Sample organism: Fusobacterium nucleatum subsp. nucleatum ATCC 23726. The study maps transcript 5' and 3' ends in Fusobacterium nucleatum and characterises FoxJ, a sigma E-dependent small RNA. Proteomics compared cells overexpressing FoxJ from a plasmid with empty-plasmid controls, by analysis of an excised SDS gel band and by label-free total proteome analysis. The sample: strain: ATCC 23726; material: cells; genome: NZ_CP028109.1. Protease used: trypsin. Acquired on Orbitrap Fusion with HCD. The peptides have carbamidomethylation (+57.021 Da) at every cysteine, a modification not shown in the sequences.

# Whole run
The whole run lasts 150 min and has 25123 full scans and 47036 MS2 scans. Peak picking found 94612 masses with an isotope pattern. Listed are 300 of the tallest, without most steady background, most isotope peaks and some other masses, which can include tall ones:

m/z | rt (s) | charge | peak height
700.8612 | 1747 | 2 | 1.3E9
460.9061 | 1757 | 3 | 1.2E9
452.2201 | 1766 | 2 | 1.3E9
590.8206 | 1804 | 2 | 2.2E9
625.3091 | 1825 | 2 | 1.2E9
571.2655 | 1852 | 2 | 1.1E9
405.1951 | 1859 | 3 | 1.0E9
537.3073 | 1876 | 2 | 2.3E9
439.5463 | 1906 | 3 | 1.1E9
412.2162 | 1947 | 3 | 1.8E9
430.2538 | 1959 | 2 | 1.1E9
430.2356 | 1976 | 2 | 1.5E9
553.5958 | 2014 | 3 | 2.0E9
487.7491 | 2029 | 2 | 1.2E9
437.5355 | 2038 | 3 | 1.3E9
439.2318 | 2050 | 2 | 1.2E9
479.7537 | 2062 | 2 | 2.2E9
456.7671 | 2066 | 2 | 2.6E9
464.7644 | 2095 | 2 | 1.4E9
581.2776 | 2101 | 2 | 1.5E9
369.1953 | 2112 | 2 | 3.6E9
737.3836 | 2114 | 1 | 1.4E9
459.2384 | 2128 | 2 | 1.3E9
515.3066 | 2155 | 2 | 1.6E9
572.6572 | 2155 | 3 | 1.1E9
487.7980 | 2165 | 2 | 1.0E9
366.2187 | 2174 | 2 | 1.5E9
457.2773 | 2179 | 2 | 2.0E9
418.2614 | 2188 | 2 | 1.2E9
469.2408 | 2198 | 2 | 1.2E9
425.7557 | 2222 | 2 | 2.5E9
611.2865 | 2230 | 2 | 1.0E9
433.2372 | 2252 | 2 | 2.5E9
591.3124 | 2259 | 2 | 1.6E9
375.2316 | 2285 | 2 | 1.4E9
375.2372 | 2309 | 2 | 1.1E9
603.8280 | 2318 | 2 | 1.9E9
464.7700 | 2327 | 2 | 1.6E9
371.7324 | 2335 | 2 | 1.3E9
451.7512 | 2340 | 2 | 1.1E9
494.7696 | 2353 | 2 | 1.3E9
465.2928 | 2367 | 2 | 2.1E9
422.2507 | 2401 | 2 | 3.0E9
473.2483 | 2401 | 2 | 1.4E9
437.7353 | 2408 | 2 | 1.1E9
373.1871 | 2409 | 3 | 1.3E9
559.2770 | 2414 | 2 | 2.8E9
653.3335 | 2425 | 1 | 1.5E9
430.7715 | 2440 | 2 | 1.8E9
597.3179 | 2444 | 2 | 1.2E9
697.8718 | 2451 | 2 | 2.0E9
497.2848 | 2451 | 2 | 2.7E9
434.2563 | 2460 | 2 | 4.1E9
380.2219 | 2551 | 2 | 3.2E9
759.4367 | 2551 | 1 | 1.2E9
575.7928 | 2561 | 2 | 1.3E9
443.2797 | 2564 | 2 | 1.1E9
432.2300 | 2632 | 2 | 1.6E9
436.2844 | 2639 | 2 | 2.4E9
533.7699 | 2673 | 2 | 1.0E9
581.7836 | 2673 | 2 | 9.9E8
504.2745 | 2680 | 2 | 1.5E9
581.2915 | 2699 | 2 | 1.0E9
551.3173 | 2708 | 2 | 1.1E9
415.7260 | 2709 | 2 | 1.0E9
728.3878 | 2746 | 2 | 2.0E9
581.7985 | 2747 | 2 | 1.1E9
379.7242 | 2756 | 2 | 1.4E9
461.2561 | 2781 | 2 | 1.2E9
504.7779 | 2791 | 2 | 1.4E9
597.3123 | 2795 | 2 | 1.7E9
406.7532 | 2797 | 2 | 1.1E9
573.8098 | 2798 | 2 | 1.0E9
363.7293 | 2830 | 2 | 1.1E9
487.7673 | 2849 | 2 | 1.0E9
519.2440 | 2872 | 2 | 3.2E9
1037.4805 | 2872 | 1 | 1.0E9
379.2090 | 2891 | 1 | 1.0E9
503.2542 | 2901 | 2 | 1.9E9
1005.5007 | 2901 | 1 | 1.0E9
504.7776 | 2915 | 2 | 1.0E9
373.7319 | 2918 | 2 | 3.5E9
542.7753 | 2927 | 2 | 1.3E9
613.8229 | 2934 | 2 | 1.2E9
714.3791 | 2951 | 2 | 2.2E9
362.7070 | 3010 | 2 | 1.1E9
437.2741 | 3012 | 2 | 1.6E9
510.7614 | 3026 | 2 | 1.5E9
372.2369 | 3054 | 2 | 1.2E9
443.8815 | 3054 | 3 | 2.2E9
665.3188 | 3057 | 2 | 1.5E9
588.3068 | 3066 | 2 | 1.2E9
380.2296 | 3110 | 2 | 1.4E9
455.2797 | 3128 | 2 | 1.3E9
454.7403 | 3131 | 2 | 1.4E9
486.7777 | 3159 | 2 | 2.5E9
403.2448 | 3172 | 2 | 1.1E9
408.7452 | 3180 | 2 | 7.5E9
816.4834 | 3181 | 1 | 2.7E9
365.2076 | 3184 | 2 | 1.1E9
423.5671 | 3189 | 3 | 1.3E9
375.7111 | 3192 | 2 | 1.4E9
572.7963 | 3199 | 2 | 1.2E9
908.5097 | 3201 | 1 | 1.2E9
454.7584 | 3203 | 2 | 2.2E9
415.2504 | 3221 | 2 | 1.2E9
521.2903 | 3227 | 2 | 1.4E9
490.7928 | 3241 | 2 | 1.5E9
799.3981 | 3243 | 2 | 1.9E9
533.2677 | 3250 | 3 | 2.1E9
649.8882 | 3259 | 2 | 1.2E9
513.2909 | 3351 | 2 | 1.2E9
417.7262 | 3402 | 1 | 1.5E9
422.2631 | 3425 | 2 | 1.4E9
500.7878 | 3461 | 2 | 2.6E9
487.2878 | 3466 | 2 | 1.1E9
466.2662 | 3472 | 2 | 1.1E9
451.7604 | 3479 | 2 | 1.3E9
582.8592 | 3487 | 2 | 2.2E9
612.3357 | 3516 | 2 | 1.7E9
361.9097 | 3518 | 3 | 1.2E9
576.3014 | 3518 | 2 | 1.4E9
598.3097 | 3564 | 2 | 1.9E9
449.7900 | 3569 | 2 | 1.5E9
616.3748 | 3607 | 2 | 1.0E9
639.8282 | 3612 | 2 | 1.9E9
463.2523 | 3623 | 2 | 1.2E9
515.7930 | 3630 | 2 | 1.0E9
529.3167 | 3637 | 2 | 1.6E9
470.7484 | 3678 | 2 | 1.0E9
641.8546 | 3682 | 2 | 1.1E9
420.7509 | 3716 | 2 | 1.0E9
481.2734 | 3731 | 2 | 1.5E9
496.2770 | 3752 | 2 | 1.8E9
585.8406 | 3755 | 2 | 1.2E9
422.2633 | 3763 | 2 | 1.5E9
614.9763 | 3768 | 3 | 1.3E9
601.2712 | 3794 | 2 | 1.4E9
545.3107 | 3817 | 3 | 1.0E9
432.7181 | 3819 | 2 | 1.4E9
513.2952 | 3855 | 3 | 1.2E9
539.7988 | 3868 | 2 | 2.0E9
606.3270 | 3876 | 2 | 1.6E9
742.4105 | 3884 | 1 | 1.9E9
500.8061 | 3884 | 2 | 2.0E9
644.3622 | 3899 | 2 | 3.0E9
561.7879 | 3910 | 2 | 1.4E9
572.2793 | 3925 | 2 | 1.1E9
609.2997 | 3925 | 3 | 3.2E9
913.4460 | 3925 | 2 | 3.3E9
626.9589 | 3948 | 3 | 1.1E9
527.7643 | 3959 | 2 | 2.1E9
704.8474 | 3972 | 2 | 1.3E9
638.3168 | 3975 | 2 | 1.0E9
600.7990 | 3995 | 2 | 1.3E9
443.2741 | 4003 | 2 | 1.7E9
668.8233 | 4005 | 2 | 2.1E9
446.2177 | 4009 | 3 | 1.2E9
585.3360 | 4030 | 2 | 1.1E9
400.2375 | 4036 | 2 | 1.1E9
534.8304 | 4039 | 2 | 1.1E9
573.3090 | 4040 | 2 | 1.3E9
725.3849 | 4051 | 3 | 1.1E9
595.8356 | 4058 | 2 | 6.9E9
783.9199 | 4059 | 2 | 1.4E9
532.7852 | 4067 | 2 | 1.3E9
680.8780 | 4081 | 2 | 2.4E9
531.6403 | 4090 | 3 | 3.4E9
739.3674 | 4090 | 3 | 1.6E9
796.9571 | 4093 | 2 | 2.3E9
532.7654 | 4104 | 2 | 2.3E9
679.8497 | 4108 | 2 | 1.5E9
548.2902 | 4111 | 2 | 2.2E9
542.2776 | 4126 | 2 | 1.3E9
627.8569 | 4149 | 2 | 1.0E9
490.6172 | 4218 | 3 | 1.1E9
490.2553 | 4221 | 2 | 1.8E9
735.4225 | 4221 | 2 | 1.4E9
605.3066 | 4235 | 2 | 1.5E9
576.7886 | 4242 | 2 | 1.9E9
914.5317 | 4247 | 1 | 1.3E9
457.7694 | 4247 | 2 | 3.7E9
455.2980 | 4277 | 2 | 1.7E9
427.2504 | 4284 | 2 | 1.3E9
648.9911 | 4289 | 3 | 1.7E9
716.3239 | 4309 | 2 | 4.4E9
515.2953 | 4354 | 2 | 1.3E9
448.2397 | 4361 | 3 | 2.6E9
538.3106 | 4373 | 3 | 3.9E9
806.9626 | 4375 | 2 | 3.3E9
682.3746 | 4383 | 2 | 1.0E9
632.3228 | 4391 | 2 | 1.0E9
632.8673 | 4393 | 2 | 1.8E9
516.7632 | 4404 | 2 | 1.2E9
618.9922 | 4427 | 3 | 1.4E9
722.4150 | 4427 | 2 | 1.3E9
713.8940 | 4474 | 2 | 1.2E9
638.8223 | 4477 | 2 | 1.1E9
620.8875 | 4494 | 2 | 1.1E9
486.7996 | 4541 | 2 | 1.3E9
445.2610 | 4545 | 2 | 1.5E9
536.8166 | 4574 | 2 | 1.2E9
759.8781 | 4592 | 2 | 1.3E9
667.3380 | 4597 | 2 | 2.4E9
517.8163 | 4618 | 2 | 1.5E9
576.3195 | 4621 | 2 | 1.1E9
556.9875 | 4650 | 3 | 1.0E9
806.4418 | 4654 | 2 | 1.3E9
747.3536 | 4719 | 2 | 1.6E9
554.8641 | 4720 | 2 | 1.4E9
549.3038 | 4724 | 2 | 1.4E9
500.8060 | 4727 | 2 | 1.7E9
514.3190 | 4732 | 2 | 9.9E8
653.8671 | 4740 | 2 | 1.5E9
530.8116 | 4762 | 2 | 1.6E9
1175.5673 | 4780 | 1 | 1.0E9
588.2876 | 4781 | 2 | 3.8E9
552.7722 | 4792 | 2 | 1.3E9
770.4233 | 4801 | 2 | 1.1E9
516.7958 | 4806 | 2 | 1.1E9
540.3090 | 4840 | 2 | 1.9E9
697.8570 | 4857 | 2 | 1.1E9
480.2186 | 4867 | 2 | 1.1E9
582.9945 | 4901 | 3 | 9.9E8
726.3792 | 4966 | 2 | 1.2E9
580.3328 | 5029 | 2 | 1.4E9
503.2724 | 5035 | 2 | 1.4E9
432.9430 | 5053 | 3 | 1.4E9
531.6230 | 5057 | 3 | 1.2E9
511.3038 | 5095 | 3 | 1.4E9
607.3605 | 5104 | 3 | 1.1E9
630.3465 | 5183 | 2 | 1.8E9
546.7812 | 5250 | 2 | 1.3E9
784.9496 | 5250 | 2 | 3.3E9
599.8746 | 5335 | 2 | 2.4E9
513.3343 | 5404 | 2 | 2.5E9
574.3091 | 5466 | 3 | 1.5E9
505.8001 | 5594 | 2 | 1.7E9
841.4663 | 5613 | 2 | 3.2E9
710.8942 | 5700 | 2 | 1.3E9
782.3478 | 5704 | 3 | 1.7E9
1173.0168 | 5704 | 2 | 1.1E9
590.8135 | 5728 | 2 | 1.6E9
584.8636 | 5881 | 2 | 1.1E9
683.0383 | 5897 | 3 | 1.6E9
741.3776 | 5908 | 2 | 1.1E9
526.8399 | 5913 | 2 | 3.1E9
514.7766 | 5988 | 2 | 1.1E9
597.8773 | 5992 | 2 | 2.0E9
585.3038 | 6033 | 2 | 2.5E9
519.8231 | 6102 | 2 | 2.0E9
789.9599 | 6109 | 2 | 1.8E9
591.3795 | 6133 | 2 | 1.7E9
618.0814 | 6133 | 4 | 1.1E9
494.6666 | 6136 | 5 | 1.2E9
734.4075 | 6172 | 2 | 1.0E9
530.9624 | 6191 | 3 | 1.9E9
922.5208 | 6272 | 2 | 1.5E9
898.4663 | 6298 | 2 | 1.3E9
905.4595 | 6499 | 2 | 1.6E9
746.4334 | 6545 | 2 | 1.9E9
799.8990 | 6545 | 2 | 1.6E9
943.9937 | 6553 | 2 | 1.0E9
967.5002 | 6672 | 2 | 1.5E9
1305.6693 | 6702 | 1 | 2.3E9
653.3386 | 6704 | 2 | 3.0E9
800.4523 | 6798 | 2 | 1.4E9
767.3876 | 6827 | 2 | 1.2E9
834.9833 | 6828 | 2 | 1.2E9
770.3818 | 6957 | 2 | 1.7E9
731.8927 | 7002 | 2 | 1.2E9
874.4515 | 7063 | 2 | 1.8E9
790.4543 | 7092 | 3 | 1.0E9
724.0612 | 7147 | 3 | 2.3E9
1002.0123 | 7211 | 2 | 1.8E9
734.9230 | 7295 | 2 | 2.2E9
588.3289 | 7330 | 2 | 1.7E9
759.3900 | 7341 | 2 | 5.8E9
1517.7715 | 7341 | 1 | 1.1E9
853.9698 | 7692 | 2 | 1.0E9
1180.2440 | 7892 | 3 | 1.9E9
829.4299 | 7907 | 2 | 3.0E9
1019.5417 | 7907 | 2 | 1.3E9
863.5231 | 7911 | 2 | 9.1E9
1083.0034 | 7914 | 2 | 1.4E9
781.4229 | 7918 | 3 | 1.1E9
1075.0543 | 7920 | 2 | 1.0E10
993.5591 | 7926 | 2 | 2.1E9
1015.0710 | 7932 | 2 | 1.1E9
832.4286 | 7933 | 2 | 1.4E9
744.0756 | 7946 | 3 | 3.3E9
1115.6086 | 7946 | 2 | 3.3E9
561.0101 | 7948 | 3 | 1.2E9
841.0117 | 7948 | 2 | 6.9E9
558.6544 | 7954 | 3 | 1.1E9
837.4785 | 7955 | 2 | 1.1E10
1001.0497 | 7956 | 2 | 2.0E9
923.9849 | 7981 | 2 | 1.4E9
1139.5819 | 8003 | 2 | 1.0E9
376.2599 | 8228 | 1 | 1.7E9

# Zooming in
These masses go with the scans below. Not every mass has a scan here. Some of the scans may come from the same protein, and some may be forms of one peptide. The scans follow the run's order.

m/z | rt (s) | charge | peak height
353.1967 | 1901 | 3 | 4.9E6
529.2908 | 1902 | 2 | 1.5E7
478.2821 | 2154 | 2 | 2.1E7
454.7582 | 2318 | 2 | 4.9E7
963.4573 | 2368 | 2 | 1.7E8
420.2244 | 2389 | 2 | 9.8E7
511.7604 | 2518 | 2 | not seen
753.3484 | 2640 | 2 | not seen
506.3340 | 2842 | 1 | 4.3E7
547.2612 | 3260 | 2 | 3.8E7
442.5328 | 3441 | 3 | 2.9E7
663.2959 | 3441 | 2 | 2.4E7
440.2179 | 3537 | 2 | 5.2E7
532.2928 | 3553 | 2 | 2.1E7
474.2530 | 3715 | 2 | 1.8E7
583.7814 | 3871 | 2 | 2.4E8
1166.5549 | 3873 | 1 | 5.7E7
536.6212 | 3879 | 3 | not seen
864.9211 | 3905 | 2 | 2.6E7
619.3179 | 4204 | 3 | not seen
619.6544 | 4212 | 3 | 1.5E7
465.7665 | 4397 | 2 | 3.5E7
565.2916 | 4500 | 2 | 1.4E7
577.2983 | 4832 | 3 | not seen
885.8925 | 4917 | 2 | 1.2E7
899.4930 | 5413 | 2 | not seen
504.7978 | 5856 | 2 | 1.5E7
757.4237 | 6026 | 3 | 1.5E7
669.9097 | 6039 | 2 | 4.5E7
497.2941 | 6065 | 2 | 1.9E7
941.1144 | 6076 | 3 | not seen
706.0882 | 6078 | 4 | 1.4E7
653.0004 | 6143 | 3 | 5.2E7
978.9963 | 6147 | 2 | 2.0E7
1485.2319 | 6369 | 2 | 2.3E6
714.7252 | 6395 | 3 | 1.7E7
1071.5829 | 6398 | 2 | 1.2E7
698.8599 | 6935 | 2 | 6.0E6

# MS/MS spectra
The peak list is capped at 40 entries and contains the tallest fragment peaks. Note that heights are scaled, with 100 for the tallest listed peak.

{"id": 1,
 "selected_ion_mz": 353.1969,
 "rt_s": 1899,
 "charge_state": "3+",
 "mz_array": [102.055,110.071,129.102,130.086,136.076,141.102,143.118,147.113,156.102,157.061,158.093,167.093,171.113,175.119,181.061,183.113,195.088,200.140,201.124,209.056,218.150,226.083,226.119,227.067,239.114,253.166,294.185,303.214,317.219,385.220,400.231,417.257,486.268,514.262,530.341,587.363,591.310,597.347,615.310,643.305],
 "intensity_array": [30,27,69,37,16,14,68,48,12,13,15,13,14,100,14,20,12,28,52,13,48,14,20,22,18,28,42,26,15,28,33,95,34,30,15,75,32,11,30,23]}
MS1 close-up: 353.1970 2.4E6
Marked peaks: 102.055 = E immonium; 158.093 = y1-NH3; 175.119 = y1; 226.083 = b2-H2O; 227.067 = b2-NH3; 294.185 = y5^2; 303.214 = y2; 400.231 = y3-NH3; 417.257 = y3; 530.341 = y4; 587.363 = y5
Likeliest peptide: NENIGINKR [almost certain, 99%]

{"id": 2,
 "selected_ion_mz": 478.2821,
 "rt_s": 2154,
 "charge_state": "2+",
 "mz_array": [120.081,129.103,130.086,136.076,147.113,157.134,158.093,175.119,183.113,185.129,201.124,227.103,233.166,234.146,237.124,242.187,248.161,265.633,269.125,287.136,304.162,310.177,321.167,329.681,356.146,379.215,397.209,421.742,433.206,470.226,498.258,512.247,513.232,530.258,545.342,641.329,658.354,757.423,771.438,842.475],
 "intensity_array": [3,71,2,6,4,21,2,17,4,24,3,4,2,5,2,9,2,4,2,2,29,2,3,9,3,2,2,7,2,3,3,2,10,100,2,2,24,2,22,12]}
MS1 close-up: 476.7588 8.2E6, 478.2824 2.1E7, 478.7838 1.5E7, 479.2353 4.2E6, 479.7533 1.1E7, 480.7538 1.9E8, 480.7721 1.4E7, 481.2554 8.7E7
Marked peaks: 157.134 = a2; 158.093 = y1-NH3; 175.119 = y1; 185.129 = b2; 227.103 = internal PE; 242.187 = internal LK; 265.633 = y4^2; 287.136 = y2-NH3; 304.162 = y2; 321.167 = y5-NH3^2; 329.681 = y5^2; 356.146 = internal PEE; 421.742 = y7^2; 433.206 = y3; 512.247 = y4-H2O; 513.232 = y4-NH3; 530.258 = y4; 641.329 = y5-NH3; 658.354 = y5; 771.438 = y6; 842.475 = y7
Likeliest peptide: IALKPEER [almost certain, 99%]

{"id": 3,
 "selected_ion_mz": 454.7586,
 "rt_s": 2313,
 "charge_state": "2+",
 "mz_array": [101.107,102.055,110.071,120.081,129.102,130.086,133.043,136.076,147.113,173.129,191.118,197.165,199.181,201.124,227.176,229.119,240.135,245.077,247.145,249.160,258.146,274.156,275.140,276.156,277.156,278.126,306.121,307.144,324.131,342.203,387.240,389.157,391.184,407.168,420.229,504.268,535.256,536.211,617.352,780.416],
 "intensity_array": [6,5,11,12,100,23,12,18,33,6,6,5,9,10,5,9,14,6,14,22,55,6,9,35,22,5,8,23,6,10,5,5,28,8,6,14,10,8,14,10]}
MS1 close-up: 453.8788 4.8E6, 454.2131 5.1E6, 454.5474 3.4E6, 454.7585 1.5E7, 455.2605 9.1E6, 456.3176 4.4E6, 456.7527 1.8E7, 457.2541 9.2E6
Marked peaks: 101.107 = a1; 102.055 = E immonium; 129.102 = y1-H2O; 130.086 = y1-NH3; 136.076 = Y immonium; 147.113 = y1; 199.181 = internal LI-CO; 201.124 = internal ID-CO; 227.176 = internal LI; 229.119 = internal ID; 245.077 = internal DE; 249.160 = internal YL-CO; 258.146 = y2-H2O; 274.156 = b2-H2O; 275.140 = b2-NH3; 276.156 = y2; 277.156 = internal YL; 342.203 = internal LID; 387.240 = b3-H2O; 391.184 = y3; 504.268 = y4; 617.352 = y5; 780.416 = y6
Likeliest peptide: KYLIDEK [highly likely, 90%]

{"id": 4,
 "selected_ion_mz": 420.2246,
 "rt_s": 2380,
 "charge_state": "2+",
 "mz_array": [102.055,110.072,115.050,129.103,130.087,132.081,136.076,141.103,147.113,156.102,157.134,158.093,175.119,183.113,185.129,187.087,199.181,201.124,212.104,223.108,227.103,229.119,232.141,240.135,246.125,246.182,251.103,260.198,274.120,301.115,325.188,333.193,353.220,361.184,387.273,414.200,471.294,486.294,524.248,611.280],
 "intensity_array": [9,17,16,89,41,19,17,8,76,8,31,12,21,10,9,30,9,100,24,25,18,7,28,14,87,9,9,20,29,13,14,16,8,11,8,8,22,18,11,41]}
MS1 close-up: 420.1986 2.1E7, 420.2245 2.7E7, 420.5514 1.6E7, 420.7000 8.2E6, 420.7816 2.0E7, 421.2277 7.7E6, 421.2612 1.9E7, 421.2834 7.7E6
Marked peaks: none made
Likeliest peptide: not identified

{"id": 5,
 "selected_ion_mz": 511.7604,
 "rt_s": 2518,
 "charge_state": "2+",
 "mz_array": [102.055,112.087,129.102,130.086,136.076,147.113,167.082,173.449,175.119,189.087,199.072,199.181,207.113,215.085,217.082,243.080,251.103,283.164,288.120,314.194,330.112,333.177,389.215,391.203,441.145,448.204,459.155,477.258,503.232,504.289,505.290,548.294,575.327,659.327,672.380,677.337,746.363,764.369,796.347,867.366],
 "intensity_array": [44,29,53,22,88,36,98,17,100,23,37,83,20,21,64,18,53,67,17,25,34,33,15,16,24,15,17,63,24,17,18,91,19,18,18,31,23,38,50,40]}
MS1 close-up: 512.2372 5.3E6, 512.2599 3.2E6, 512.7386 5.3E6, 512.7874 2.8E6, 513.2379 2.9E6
Marked peaks: 102.055 = E immonium; 129.102 = y1-H2O; 130.086 = y1-NH3; 136.076 = Y immonium; 147.113 = y1; 199.181 = a2; 333.177 = y3; 448.204 = y4; 796.347 = y7
Likeliest peptide: LIAYNDGEK [almost certain, 99%]

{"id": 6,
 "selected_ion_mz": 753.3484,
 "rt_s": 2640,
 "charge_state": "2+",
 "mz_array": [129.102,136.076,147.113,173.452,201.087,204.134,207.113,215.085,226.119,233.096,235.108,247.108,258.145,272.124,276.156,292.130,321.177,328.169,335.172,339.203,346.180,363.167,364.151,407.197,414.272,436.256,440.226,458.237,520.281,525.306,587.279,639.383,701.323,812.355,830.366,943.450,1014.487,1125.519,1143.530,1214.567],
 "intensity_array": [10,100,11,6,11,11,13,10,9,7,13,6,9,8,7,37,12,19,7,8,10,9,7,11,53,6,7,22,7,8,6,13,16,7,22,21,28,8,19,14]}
Marked peaks: 129.102 = y1-H2O; 136.076 = Y immonium; 147.113 = y1; 201.087 = internal AE; 207.113 = internal AY-CO; 235.108 = internal AY; 272.124 = internal AEA; 292.130 = b3; 321.177 = y3; 335.172 = a4; 363.167 = b4; 364.151 = internal YAE; 440.226 = y4-H2O; 458.237 = y4; 587.279 = y5; 701.323 = y6; 812.355 = y7-H2O; 830.366 = y7; 943.450 = y8; 1014.487 = y9; 1125.519 = y10-H2O; 1143.530 = y10; 1214.567 = y11
Likeliest peptide: GAYAEALENEHSSK [almost certain, 99%]

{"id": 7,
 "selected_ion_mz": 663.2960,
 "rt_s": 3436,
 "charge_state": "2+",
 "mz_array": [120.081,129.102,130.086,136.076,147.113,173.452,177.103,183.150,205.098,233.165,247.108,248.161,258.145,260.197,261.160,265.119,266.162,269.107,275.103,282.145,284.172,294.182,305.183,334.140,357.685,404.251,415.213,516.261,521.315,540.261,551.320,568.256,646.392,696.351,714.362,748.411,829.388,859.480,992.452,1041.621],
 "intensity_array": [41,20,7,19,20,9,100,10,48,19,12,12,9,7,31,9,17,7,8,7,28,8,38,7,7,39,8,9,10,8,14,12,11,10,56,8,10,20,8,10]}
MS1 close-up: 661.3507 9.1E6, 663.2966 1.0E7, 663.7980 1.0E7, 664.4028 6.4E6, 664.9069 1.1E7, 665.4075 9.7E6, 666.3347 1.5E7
Marked peaks: 120.081 = F immonium; 129.102 = y1-H2O; 130.086 = y1-NH3; 136.076 = Y immonium; 147.113 = y1; 177.103 = a2; 205.098 = b2; 266.162 = y2-H2O; 269.107 = internal MH; 284.172 = y2; 334.140 = b3; 357.685 = y6^2; 415.213 = y3; 516.261 = y4; 568.256 = internal PTTMH; 696.351 = y6-H2O; 714.362 = y6; 829.388 = y7; 992.452 = y8
Likeliest peptide: GFEYDPTTMHK [almost certain, 99%]

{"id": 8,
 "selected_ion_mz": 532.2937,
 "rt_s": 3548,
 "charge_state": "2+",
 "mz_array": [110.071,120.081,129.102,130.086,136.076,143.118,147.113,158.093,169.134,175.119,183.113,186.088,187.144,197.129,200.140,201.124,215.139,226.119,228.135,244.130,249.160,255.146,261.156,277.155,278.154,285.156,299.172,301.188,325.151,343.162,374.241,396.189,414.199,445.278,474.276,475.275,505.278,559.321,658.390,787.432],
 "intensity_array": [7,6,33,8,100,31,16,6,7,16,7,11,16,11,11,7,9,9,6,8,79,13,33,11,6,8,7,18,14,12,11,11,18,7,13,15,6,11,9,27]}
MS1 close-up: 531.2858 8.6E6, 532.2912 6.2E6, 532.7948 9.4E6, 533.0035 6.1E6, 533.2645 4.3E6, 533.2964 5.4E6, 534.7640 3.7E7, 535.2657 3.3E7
Marked peaks: 129.102 = y1-H2O; 130.086 = y1-NH3; 136.076 = Y immonium; 147.113 = y1; 158.093 = internal NA-CO; 186.088 = internal NA; 200.140 = internal LN-CO; 228.135 = internal LN; 244.130 = y2-NH3; 249.160 = a2; 261.156 = y2; 277.155 = b2; 285.156 = internal VNA; 299.172 = internal NAL; 325.151 = internal EVN-H2O; 343.162 = internal EVN; 374.241 = y3; 414.199 = internal EVNA; 445.278 = y4; 559.321 = y5; 658.390 = y6; 787.432 = y7
Likeliest peptide: YIEVNALNK [almost certain, 99%]

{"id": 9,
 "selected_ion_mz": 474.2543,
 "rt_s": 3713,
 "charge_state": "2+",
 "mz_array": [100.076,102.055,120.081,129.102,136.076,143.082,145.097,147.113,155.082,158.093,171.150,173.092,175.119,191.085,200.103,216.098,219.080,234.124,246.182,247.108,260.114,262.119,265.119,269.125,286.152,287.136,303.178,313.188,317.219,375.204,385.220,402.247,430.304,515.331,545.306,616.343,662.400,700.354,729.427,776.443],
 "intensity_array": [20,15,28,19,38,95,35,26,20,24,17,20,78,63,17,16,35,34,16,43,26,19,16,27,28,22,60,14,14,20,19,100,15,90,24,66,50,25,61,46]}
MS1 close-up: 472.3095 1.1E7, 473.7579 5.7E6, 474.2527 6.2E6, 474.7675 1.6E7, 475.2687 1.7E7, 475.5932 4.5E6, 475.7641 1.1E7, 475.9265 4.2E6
Marked peaks: 102.055 = E immonium; 158.093 = y1-NH3; 175.119 = y1; 191.085 = a2; 219.080 = b2; 286.152 = y2-H2O; 287.136 = y2-NH3; 313.188 = internal LAQ; 545.306 = y4; 616.343 = y5; 729.427 = y6
Likeliest peptide: SMLAQIER [almost certain, 99%]
Probably mixed in: ATNFLVGAR (2+), giving 173.092 = b2; 303.178 = y3; 402.247 = y4; 515.331 = y5; 662.400 = y6; 776.443 = y7

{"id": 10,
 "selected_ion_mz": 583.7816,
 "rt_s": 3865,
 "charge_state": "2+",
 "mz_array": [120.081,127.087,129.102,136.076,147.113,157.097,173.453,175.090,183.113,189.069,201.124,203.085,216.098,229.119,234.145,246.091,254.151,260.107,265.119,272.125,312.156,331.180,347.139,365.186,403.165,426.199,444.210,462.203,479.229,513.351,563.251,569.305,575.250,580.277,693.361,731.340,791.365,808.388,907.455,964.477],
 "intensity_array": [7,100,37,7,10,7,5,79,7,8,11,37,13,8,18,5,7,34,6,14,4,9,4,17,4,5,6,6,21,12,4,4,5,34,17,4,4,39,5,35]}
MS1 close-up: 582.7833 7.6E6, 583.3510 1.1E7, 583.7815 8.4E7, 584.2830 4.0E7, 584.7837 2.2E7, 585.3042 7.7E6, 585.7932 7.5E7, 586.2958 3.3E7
Marked peaks: 129.102 = y1-H2O; 147.113 = y1; 157.097 = internal GV; 175.090 = a2; 189.069 = internal MG; 201.124 = internal DI-CO; 203.085 = b2; 216.098 = internal TN; 229.119 = internal DI; 234.145 = y2; 246.091 = internal NM; 260.107 = b3; 272.125 = internal GVD; 347.139 = internal TNM; 365.186 = y3; 403.165 = internal MGVD; 444.210 = internal DITN; 462.203 = y4-NH3; 479.229 = y4; 563.251 = y5-NH3; 580.277 = y5; 693.361 = y6; 791.365 = y7-NH3; 808.388 = y7; 907.455 = y8; 964.477 = y9
Likeliest peptide: AMGVDITNMSK [almost certain, 99%]

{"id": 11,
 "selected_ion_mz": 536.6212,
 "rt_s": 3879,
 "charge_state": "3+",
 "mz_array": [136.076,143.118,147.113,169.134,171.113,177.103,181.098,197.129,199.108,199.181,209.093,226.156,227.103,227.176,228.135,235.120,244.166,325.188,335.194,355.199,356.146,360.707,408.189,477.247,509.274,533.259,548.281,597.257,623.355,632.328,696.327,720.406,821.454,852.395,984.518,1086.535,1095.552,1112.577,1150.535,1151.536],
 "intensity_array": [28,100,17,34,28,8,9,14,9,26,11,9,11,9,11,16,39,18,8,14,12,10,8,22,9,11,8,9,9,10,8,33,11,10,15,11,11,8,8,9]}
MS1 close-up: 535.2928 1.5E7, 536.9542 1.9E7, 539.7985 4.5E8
Marked peaks: 136.076 = Y immonium; 143.118 = a2; 147.113 = y1; 169.134 = internal PV-CO; 171.113 = b2; 181.098 = internal TP-H2O; 197.129 = internal PV; 199.108 = internal TP; 209.093 = internal EP-H2O; 226.156 = y2-H2O; 227.103 = internal EP; 228.135 = internal VQ; 235.120 = internal PH; 244.166 = y2; 325.188 = internal PVQ; 355.199 = y3-H2O; 360.707 = y6^2; 477.247 = internal PHIE; 548.281 = y9-NH3^2; 623.355 = y5; 720.406 = y6; 821.454 = y7; 984.518 = y8; 1095.552 = y9-NH3; 1112.577 = y9
Likeliest peptide: GIEPVQYTPHIEPK [almost certain, 99%]

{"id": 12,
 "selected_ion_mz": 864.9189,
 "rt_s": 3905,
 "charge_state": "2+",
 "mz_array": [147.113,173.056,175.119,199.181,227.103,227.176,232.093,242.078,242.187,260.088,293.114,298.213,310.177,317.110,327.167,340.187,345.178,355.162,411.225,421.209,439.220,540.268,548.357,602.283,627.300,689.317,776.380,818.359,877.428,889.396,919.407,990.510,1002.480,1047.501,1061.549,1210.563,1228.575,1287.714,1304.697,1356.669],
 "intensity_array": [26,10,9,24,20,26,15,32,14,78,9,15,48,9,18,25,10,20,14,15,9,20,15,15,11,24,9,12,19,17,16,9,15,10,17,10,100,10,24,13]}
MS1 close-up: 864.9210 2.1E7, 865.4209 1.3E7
Marked peaks: 147.113 = y1; 173.056 = b2; 227.103 = internal PE; 232.093 = a3; 242.078 = b3-H2O; 242.187 = internal IK; 260.088 = b3; 293.114 = internal YE; 310.177 = y2; 340.187 = internal PEL; 355.162 = b4-H2O; 411.225 = internal PELA; 421.209 = y3-H2O; 439.220 = y3; 540.268 = internal PELAE; 602.283 = y4; 627.300 = internal PELAES; 689.317 = y5; 818.359 = y6; 889.396 = y7; 1002.480 = y8; 1210.563 = y10-H2O; 1228.575 = y10; 1356.669 = y11
Likeliest peptide: DGSIKPELAESYEYK [almost certain, 99%]

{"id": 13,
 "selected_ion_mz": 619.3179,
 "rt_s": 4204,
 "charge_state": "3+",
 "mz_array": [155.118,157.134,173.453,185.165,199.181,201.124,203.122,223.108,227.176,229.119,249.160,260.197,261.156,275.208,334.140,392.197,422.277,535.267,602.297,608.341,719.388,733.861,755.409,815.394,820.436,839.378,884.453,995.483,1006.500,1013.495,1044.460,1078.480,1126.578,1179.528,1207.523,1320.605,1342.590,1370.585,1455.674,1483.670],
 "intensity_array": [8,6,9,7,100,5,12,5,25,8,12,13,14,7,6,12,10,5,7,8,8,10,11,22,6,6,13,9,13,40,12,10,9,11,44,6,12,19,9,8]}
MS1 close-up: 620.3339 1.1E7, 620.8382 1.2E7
Marked peaks: 199.181 = a2; 227.176 = b2; 260.197 = y2; 535.267 = y4-NH3; 733.861 = y12^2; 815.394 = y13^2
Likeliest peptide: LIYSLGREENEEYIK [about even, 60%]; else other [about even, 40%]

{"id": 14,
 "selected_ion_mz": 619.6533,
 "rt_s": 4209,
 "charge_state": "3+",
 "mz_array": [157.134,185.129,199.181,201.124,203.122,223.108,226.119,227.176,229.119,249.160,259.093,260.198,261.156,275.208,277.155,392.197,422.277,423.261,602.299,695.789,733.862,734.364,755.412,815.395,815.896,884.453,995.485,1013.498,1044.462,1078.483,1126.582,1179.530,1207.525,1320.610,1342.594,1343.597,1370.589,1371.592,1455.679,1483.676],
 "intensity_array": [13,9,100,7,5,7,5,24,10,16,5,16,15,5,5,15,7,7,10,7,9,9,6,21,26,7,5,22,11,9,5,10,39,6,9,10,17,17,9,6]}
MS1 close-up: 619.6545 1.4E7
Marked peaks: 199.181 = a2; 227.176 = b2; 260.198 = y2; 423.261 = y3; 733.862 = y12^2; 734.364 = y12^2 13C; 815.395 = y13^2; 815.896 = y13^2 13C
Likeliest peptide: LIYSLGREENEEYIK picked at isotope +1 [more likely than not, 80%]; else other [less likely, 20%]

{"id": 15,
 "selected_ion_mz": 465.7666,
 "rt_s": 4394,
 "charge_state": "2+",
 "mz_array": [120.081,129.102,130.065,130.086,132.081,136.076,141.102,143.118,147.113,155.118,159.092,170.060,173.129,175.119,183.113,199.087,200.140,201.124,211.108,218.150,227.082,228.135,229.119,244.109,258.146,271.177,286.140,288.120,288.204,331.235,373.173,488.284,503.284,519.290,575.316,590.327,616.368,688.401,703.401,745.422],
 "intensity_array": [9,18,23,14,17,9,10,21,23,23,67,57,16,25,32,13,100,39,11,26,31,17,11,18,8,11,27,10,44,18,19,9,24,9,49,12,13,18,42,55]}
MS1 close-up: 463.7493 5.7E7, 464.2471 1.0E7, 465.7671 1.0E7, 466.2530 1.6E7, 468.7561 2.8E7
Marked peaks: 129.102 = y1-H2O; 130.086 = y1-NH3; 147.113 = y1; 200.140 = a2; 201.124 = y2-NH3; 211.108 = b2-NH3; 218.150 = y2; 228.135 = b2; 258.146 = internal SLG; 286.140 = internal LGD; 331.235 = y3; 373.173 = internal SLGD; 503.284 = y5; 616.368 = y6; 703.401 = y7
Likeliest peptide: NLSLGDLAK [almost certain, 99%]
Probably mixed in: WGISAEIR (2+), giving 175.119 = y1; 244.109 = b2; 288.204 = y2; 488.284 = y4; 575.316 = y5; 688.401 = y6; 745.422 = y7

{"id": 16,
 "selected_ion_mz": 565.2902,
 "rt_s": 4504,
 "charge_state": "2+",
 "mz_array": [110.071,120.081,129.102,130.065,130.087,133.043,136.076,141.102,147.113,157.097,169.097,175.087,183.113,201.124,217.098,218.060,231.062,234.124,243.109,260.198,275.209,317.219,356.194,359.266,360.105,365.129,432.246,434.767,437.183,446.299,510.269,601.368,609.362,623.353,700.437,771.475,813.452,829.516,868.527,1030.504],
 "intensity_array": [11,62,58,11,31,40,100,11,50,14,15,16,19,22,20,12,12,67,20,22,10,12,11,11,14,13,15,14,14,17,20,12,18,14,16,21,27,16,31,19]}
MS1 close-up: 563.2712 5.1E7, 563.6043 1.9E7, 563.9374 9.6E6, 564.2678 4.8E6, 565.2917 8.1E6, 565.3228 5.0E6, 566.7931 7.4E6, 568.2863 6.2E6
Marked peaks: 120.081 = F immonium; 129.102 = a2; 130.087 = y1-NH3; 133.043 = C(cam) immonium; 136.076 = Y immonium; 147.113 = y1; 157.097 = b2; 218.060 = internal GC; 260.198 = y2; 359.266 = y3; 365.129 = internal CGF; 446.299 = y4; 609.362 = y5; 813.452 = y7; 1030.504 = y9
Likeliest peptide: VGCGFYSVIK [almost certain, 99%]
Probably mixed in: NFPAVNQIVK (2+), giving 601.368 = y5; 700.437 = y6; 771.475 = y7; 868.527 = y8

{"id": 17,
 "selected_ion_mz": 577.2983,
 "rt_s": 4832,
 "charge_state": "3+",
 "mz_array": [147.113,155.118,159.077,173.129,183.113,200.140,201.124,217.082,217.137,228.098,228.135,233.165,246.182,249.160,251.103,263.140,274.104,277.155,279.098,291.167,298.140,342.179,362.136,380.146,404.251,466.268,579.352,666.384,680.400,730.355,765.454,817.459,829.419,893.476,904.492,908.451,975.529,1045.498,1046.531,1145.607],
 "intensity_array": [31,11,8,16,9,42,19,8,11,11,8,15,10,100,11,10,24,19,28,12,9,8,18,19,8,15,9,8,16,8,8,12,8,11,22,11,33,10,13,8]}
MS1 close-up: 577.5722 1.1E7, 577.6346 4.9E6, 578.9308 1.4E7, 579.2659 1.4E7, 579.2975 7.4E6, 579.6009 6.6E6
Marked peaks: 147.113 = y1; 159.077 = internal AS; 173.129 = internal TV-CO; 183.113 = internal TV-H2O; 201.124 = internal TV; 217.082 = internal DT; 246.182 = y2; 249.160 = a2; 251.103 = internal YD-CO; 263.140 = internal YV; 277.155 = b2; 279.098 = internal YD; 362.136 = internal YDT-H2O; 380.146 = internal YDT; 466.268 = y4; 579.352 = y5; 680.400 = y6; 817.459 = y7; 904.492 = y8; 975.529 = y9
Likeliest peptide: YLYDTVASHTIGYVK [almost certain, 99%]

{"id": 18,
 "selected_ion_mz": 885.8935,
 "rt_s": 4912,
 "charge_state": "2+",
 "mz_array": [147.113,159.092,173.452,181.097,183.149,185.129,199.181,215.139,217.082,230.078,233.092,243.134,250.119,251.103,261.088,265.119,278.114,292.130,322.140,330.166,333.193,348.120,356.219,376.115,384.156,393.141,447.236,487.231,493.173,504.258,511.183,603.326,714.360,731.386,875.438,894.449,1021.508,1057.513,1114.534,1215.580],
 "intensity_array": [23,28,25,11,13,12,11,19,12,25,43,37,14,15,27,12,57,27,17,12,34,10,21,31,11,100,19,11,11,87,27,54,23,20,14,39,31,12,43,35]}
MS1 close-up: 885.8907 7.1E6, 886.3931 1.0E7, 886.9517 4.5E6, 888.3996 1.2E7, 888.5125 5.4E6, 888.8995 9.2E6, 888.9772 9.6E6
Marked peaks: 147.113 = y1; 159.092 = W immonium; 230.078 = internal ND; 250.119 = a2; 261.088 = b2-NH3; 265.119 = internal YT; 278.114 = b2; 292.130 = internal YQ; 322.140 = internal YTG; 333.193 = y2; 376.115 = b3-NH3; 384.156 = internal GYY; 393.141 = b3; 447.236 = y3; 487.231 = y4-NH3; 504.258 = y4; 603.326 = y5; 714.360 = y6-NH3; 731.386 = y6; 894.449 = y7; 1057.513 = y8; 1114.534 = y9; 1215.580 = y10
Likeliest peptide: YNDYTGYYQVGNWK [almost certain, 99%]

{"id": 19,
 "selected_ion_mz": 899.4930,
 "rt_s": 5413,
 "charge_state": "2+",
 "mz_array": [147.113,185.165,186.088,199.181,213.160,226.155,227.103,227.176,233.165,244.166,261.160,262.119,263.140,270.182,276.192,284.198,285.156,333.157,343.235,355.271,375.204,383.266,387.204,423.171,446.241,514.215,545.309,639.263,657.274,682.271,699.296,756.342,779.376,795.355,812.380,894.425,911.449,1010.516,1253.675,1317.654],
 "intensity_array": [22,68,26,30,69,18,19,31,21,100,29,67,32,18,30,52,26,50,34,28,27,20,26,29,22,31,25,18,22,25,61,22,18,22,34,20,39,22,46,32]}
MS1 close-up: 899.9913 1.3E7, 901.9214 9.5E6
Marked peaks: 147.113 = y1; 185.165 = a2; 213.160 = b2; 226.155 = y2-H2O; 244.166 = y2; 284.198 = internal AIV; 333.157 = internal FNA; 343.235 = y3; 375.204 = internal LFN; 383.266 = internal AIVV; 446.241 = internal LFNA; 514.215 = internal PESAE; 545.309 = b5; 1253.675 = y12
Likeliest peptide: VLFNAPESAENAIVVPK [highly likely, 90%]

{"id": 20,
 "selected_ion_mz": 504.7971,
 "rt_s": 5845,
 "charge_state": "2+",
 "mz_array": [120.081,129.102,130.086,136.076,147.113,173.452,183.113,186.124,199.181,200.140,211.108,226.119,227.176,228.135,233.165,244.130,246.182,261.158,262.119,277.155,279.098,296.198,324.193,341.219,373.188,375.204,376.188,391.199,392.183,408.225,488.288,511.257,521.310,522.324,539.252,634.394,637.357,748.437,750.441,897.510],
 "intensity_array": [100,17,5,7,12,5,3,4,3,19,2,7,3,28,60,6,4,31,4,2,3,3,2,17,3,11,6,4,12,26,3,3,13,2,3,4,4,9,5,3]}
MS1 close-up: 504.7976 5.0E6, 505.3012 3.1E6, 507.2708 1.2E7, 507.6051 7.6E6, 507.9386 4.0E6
Marked peaks: 120.081 = F immonium; 129.102 = y1-H2O; 130.086 = y1-NH3; 147.113 = y1; 199.181 = internal II-CO; 200.140 = internal LN-CO; 227.176 = internal II; 228.135 = internal LN; 233.165 = a2; 244.130 = y2-NH3; 261.158 = b2; 262.119 = internal FN; 341.219 = internal LNI; 375.204 = b3; 391.199 = y3-NH3; 408.225 = y3; 488.288 = b4; 521.310 = y4; 634.394 = y5; 748.437 = b6
Likeliest peptide: FLNIIFNK [highly likely, 95%]

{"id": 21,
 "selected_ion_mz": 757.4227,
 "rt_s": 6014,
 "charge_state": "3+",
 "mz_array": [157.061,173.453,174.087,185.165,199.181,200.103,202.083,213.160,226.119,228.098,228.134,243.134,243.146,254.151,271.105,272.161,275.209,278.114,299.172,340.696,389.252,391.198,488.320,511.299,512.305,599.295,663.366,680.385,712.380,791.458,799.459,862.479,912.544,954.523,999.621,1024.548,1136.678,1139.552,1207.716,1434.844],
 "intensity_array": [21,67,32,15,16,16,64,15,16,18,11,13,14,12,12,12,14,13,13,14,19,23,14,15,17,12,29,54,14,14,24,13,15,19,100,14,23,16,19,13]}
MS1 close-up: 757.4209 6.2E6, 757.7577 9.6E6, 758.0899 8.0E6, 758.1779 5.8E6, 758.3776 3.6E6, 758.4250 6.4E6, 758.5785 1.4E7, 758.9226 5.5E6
Marked peaks: 174.087 = a2; 202.083 = b2; 254.151 = internal SAL-H2O; 271.105 = b3-H2O; 272.161 = internal SAL; 275.209 = y2; 299.172 = internal NLA; 389.252 = y3; 391.198 = internal LYN; 488.320 = y4; 512.305 = internal PITSI; 799.459 = y14^2; 912.544 = y16^2; 999.621 = y9; 1136.678 = y10; 1207.716 = y11; 1434.844 = y13
Likeliest peptide: NSSSALLYNLAHPITSIVNKK [almost certain, 99%]

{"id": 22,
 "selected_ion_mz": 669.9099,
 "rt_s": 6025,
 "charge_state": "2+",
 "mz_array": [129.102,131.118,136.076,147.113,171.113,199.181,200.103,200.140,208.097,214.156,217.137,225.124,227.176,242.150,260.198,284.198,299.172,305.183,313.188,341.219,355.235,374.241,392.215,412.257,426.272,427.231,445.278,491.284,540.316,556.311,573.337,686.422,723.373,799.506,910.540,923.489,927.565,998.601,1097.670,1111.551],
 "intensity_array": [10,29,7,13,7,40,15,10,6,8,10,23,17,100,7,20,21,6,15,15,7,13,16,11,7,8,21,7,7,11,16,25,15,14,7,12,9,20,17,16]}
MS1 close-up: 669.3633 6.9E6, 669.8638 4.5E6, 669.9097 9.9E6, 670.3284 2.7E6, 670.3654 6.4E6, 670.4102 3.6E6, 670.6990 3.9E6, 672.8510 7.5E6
Marked peaks: 129.102 = y1-H2O; 147.113 = y1; 171.113 = internal VA; 199.181 = internal II-CO; 200.103 = internal AQ; 214.156 = a2; 225.124 = b2-NH3; 227.176 = internal II; 242.150 = b2; 260.198 = y2; 299.172 = internal QVA; 313.188 = internal AQI; 341.219 = b3; 355.235 = internal QII; 374.241 = y3; 412.257 = b4; 426.272 = internal AQII; 427.231 = internal QVAQ; 445.278 = y4; 540.316 = b5; 556.311 = y5-NH3; 573.337 = y5; 686.422 = y6; 799.506 = y7; 910.540 = y8-NH3; 927.565 = y8; 998.601 = y9; 1097.670 = y10
Likeliest peptide: LQVAQIIQANLK [almost certain, 99%]

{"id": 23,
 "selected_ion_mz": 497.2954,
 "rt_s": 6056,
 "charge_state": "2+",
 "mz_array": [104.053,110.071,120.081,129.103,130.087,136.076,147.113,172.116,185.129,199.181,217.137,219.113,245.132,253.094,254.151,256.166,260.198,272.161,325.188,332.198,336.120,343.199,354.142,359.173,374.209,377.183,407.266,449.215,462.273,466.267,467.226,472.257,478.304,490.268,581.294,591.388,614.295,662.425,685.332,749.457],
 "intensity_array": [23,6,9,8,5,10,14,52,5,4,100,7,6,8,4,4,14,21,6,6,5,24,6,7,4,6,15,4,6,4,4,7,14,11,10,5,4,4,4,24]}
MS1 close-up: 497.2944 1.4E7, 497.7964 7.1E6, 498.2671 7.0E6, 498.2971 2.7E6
Marked peaks: 104.053 = M immonium; 120.081 = F immonium; 129.103 = y1-H2O; 130.087 = y1-NH3; 147.113 = y1; 185.129 = internal AI; 217.137 = a2; 219.113 = internal AF; 245.132 = b2; 254.151 = internal ISA-H2O; 256.166 = internal AIA; 260.198 = y2; 272.161 = internal ISA; 332.198 = internal IAF; 343.199 = internal SAIA; 407.266 = y3; 478.304 = y4; 591.388 = y5; 662.425 = y6; 749.457 = y7
Likeliest peptide: MISAIAFLK [more likely than not, 70%]; else MLSAIAFLK [less likely, 25%]
Mass alone cannot separate the I and L versions.

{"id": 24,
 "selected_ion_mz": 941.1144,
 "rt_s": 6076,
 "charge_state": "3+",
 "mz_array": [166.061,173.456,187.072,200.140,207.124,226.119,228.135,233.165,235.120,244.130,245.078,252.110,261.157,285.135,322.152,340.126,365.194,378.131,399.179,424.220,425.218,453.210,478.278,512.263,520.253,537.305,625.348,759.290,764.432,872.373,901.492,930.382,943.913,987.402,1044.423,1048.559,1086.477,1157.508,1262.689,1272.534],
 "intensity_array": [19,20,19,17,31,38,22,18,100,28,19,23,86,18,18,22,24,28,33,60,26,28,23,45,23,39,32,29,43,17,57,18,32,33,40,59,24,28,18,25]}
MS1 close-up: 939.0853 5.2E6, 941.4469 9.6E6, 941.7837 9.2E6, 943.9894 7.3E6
Marked peaks: 187.072 = b2; 200.140 = internal NL-CO; 207.124 = internal PH-CO; 228.135 = internal NL; 235.120 = internal PH; 244.130 = y2-NH3; 245.078 = internal DE; 252.110 = internal HN; 261.157 = y2; 285.135 = internal FH; 322.152 = internal PHS; 365.194 = internal HNI; 399.179 = internal FHN; 424.220 = y3; 478.278 = internal HNIL; 512.263 = internal IFHN; 520.253 = b5; 537.305 = y4; 759.290 = internal PHSYCN; 764.432 = y6; 901.492 = y7; 930.382 = b8; 1044.423 = b9; 1048.559 = y8; 1086.477 = b19^2; 1157.508 = b10; 1262.689 = y10; 1272.534 = b11
Likeliest peptide: ADVPHSYCNLDEGTTIFHNILYNK [almost certain, 99%]

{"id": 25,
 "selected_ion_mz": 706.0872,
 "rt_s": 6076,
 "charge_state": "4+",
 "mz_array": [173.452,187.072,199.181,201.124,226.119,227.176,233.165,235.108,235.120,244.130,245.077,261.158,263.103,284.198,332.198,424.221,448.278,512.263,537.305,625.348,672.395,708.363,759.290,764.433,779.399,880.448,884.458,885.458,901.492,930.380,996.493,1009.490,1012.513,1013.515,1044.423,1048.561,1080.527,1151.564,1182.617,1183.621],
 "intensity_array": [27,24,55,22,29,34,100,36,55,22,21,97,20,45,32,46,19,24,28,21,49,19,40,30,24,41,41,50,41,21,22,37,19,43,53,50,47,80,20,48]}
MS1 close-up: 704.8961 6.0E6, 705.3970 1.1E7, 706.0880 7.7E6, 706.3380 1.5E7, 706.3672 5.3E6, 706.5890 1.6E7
Same neutral mass as scan 24, at another charge and at about the same time. The peaks in common include scan 24's b8, b9, y2, y3, y4, y6, y7 and y8.
Marked peaks: 187.072 = b2; 244.130 = y2-NH3; 261.158 = y2; 424.221 = y3; 512.263 = internal IFHN; 537.305 = y4; 759.290 = internal PHSYCN; 764.433 = y6; 884.458 = y7-NH3; 901.492 = y7; 930.380 = b8; 1044.423 = b9; 1048.561 = y8
Likeliest peptide: ADVPHSYCNLDEGTTIFHNILYNK [highly likely, 90%]

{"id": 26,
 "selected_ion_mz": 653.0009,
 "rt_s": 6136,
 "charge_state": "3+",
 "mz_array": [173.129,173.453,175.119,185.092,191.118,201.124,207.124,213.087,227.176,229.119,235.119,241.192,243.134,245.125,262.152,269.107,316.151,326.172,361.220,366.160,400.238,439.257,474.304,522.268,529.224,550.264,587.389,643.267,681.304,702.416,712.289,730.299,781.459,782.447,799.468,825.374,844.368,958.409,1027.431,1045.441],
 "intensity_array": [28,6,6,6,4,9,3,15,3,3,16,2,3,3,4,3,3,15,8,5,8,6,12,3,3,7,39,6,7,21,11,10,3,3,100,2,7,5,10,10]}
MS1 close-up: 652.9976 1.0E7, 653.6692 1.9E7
Marked peaks: 173.129 = a2; 175.119 = y1; 185.092 = internal DP-CO; 201.124 = b2; 207.124 = internal PH-CO; 213.087 = internal DP; 227.176 = internal LL; 229.119 = internal LD; 235.119 = internal PH; 245.125 = y2-NH3; 262.152 = y2; 269.107 = internal HM; 316.151 = b3; 326.172 = internal LDP; 361.220 = y3; 366.160 = internal PHM; 400.238 = y7^2; 439.257 = internal IPDL; 474.304 = y4; 522.268 = a5; 529.224 = internal PHMY; 550.264 = b5; 587.389 = y5; 643.267 = internal PHMYN; 681.304 = b6; 702.416 = y6; 730.299 = internal PHMYNS; 781.459 = y7-H2O; 782.447 = y7-NH3; 799.468 = y7; 844.368 = b7; 958.409 = b8; 1027.431 = b9-H2O; 1045.441 = b9
Likeliest peptide: SLDPHMYNSIPDLLVSR [almost certain, 99%]

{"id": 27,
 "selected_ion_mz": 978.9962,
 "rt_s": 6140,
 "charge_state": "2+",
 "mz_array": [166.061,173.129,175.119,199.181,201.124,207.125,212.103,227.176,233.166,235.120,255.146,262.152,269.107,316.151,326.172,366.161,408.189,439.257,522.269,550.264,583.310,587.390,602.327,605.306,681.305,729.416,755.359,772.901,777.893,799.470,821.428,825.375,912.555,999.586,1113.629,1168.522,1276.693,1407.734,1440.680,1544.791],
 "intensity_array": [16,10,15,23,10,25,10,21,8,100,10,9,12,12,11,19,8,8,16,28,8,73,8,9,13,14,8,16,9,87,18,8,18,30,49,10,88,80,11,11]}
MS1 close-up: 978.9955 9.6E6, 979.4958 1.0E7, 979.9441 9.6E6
The same neutral mass as scan 26, in a different charge state and at about the same time. The peaks in common include scan 26's b2, b3, b5, b6, y1, y2, y5 and y7.
Marked peaks: 173.129 = a2; 175.119 = y1; 199.181 = internal LL-CO; 201.124 = b2; 207.125 = internal PH-CO; 227.176 = internal LL; 235.120 = internal PH; 262.152 = y2; 269.107 = internal HM; 316.151 = b3; 326.172 = internal LDP; 366.161 = internal PHM; 439.257 = internal IPDL; 522.269 = a5; 550.264 = b5; 587.390 = y5; 681.305 = b6; 772.901 = y13^2; 799.470 = y7; 821.428 = y14^2; 912.555 = y8; 999.586 = y9; 1113.629 = y10; 1276.693 = y11; 1407.734 = y12; 1544.791 = y13
Likeliest peptide: SLDPHMYNSIPDLLVSR [almost certain, 99%]

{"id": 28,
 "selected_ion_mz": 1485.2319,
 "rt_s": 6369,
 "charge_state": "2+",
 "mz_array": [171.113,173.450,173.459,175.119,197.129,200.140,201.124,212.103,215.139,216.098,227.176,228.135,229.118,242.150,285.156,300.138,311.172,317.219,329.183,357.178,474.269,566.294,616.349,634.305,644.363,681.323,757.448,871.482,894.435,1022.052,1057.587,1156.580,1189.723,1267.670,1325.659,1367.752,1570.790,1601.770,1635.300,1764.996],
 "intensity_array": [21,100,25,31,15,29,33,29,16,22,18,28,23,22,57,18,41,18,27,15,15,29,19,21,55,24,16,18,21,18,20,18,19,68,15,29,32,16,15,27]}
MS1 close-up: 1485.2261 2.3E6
Marked peaks: none made
Likeliest peptide: unknown

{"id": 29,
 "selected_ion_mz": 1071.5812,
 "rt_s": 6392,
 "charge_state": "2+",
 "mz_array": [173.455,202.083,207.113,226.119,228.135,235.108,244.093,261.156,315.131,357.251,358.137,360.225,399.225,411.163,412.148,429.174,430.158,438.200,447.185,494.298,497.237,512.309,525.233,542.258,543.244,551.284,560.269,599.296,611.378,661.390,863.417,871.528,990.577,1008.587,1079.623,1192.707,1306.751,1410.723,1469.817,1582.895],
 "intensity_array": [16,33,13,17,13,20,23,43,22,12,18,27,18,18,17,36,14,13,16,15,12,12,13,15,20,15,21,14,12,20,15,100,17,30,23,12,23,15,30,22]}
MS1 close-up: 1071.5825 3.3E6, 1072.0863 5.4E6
Against scan 21, the neutral mass is about 128.10 Da lighter. Shared peaks include scan 21's b2. Shifted by that mass: scan 21's y3 to 261.156 (y2 here), y4 to 360.225 (y3 here), y9 to 871.528 (y8 here), y10 to 1008.587 (y9 here), y11 to 1079.623 (y10 here).
Marked peaks: 202.083 = b2; 228.135 = internal NL; 261.156 = y2; 358.137 = b4-H2O; 360.225 = y3; 399.225 = internal PITS; 429.174 = b5-H2O; 430.158 = b5-NH3; 447.185 = b5; 512.309 = internal PITSI; 542.258 = b6-H2O; 543.244 = b6-NH3; 560.269 = b6; 611.378 = internal PITSIV; 661.390 = y6; 871.528 = y8; 990.577 = y9-H2O; 1008.587 = y9; 1079.623 = y10; 1192.707 = y11; 1306.751 = y12; 1469.817 = y13; 1582.895 = y14
Likeliest peptide: NSSSALLYNLAHPITSIVNK [almost certain, 99%]

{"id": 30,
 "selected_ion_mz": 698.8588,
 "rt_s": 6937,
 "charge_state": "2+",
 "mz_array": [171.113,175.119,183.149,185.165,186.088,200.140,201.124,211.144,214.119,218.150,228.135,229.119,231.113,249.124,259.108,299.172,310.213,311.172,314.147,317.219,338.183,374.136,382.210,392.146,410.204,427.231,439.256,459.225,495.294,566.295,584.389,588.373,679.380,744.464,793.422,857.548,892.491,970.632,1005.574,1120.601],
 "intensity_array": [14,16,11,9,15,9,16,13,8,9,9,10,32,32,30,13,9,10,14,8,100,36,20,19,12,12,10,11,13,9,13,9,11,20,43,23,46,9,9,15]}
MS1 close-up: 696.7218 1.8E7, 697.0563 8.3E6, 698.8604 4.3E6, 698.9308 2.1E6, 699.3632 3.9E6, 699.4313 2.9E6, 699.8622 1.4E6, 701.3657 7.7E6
Marked peaks: 175.119 = y1; 200.140 = internal NI-CO; 201.124 = internal DI-CO; 214.119 = internal VN; 228.135 = internal NI; 229.119 = internal DI; 249.124 = a2; 259.108 = b2-H2O; 338.183 = y2; 374.136 = b3-H2O; 392.146 = b3; 566.295 = y4; 679.380 = y5; 793.422 = y6; 892.491 = y7; 1005.574 = y8; 1120.601 = y9
Likeliest peptide: EFDIVNIIDYR [almost certain, 99%]
Probably mixed in: LGANAILGVSLAVAK (2+), giving 171.113 = b2; 218.150 = y2; 317.219 = y3; 427.231 = b5; 588.373 = y6; 744.464 = y8; 857.548 = y9; 970.632 = y10

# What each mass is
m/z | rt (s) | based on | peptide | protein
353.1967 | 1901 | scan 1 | NENIGINKR | ABC transporter, substrate-binding protein, family 5 (D5RA40)
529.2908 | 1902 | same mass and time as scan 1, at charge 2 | NENIGINKR | ABC transporter, substrate-binding protein, family 5 (D5RA40)
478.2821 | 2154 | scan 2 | IALKPEER | ABC transporter, substrate-binding protein, family 5 (D5RA40)
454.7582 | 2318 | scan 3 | KYLIDEK | -
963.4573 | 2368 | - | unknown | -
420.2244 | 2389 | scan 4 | unknown | -
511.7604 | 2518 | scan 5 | LIAYNDGEK | ABC transporter, substrate-binding protein, family 5 (D5RA40)
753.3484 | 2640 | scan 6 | GAYAEALENEHSSK | hemA
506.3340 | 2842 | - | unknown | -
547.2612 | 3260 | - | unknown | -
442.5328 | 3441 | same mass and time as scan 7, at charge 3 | GFEYDPTTMHK | ABC transporter, substrate-binding protein, family 5 (D5RA40)
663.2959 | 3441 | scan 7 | GFEYDPTTMHK | ABC transporter, substrate-binding protein, family 5 (D5RA40)
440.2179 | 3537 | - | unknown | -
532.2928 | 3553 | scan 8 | YIEVNALNK | mrdA
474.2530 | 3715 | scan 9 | SMLAQIER | DNA-binding helix-turn-helix protein (D5RBJ5)
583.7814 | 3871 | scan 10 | AMGVDITNMSK | dhaT
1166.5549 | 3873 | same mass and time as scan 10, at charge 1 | AMGVDITNMSK | dhaT
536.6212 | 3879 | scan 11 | GIEPVQYTPHIEPK | mrdA
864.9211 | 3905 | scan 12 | DGSIKPELAESYEYK | ABC transporter, substrate-binding protein, family 5 (D5RA40)
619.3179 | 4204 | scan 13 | LIYSLGREENEEYIK (uncertain) | mrdA, if the peptide is right
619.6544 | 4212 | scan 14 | LIYSLGREENEEYIK picked at isotope +1 (uncertain) | mrdA, if the peptide is right
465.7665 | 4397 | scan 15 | NLSLGDLAK | DNA-binding helix-turn-helix protein (D5RBJ5)
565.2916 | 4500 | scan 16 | VGCGFYSVIK | hemA
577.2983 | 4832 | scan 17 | YLYDTVASHTIGYVK | mrdA
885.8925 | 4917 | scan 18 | YNDYTGYYQVGNWK | mrdA
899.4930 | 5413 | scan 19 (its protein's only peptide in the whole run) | VLFNAPESAENAIVVPK | gatC (rests on one peptide)
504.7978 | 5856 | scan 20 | FLNIIFNK | hemA
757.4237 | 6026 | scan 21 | NSSSALLYNLAHPITSIVNKK | ABC transporter, substrate-binding protein, family 5 (D5RA40)
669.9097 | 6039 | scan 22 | LQVAQIIQANLK | ABC transporter, substrate-binding protein, family 5 (D5RA40)
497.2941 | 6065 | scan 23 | MISAIAFLK (I or L uncertain) | mrdA
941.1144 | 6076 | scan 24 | ADVPHSYCNLDEGTTIFHNILYNK | DNA-binding helix-turn-helix protein (D5RBJ5)
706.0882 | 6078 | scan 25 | ADVPHSYCNLDEGTTIFHNILYNK | DNA-binding helix-turn-helix protein (D5RBJ5)
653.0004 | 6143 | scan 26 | SLDPHMYNSIPDLLVSR | ABC transporter, substrate-binding protein, family 5 (D5RA40)
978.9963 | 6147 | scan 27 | SLDPHMYNSIPDLLVSR | ABC transporter, substrate-binding protein, family 5 (D5RA40)
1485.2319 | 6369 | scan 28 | unknown | -
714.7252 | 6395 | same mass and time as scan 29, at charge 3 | NSSSALLYNLAHPITSIVNK | ABC transporter, substrate-binding protein, family 5 (D5RA40)
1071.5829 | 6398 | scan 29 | NSSSALLYNLAHPITSIVNK | ABC transporter, substrate-binding protein, family 5 (D5RA40)
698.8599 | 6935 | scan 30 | EFDIVNIIDYR | hemA

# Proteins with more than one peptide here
- Scans 1, 2, 5, 7, 12, 21, 22, 26, 27 and 29: 9 peptides of ABC transporter, substrate-binding protein, family 5 (HMPREF0397_0075, D5RA40). These scans cover residues 41-57, 69-83, 146-166, 186-194, 355-366, 441-448, 472-480 and 483-493 of its 500 residues.
- Scans 6, 16, 20 and 30: 4 peptides of Glutamyl-tRNA reductase (hemA, D5RAQ4). These scans cover residues 93-102, 113-134 and 215-225 of its 329 residues.
- Scans 8, 11, 17, 18 and 23: 5 peptides of Penicillin-binding protein 2 (mrdA, D5RD59). These scans cover residues 165-179, 221-229, 332-340, 349-362 and 601-614 of its 657 residues. Scans 13 and 14 may belong here too.
- Scans 9, 15, 24 and 25: 3 peptides of DNA-binding helix-turn-helix protein (HMPREF0397_0580, D5RBJ5). These scans cover residues 47-55, 62-69 and 186-209 of its 209 residues.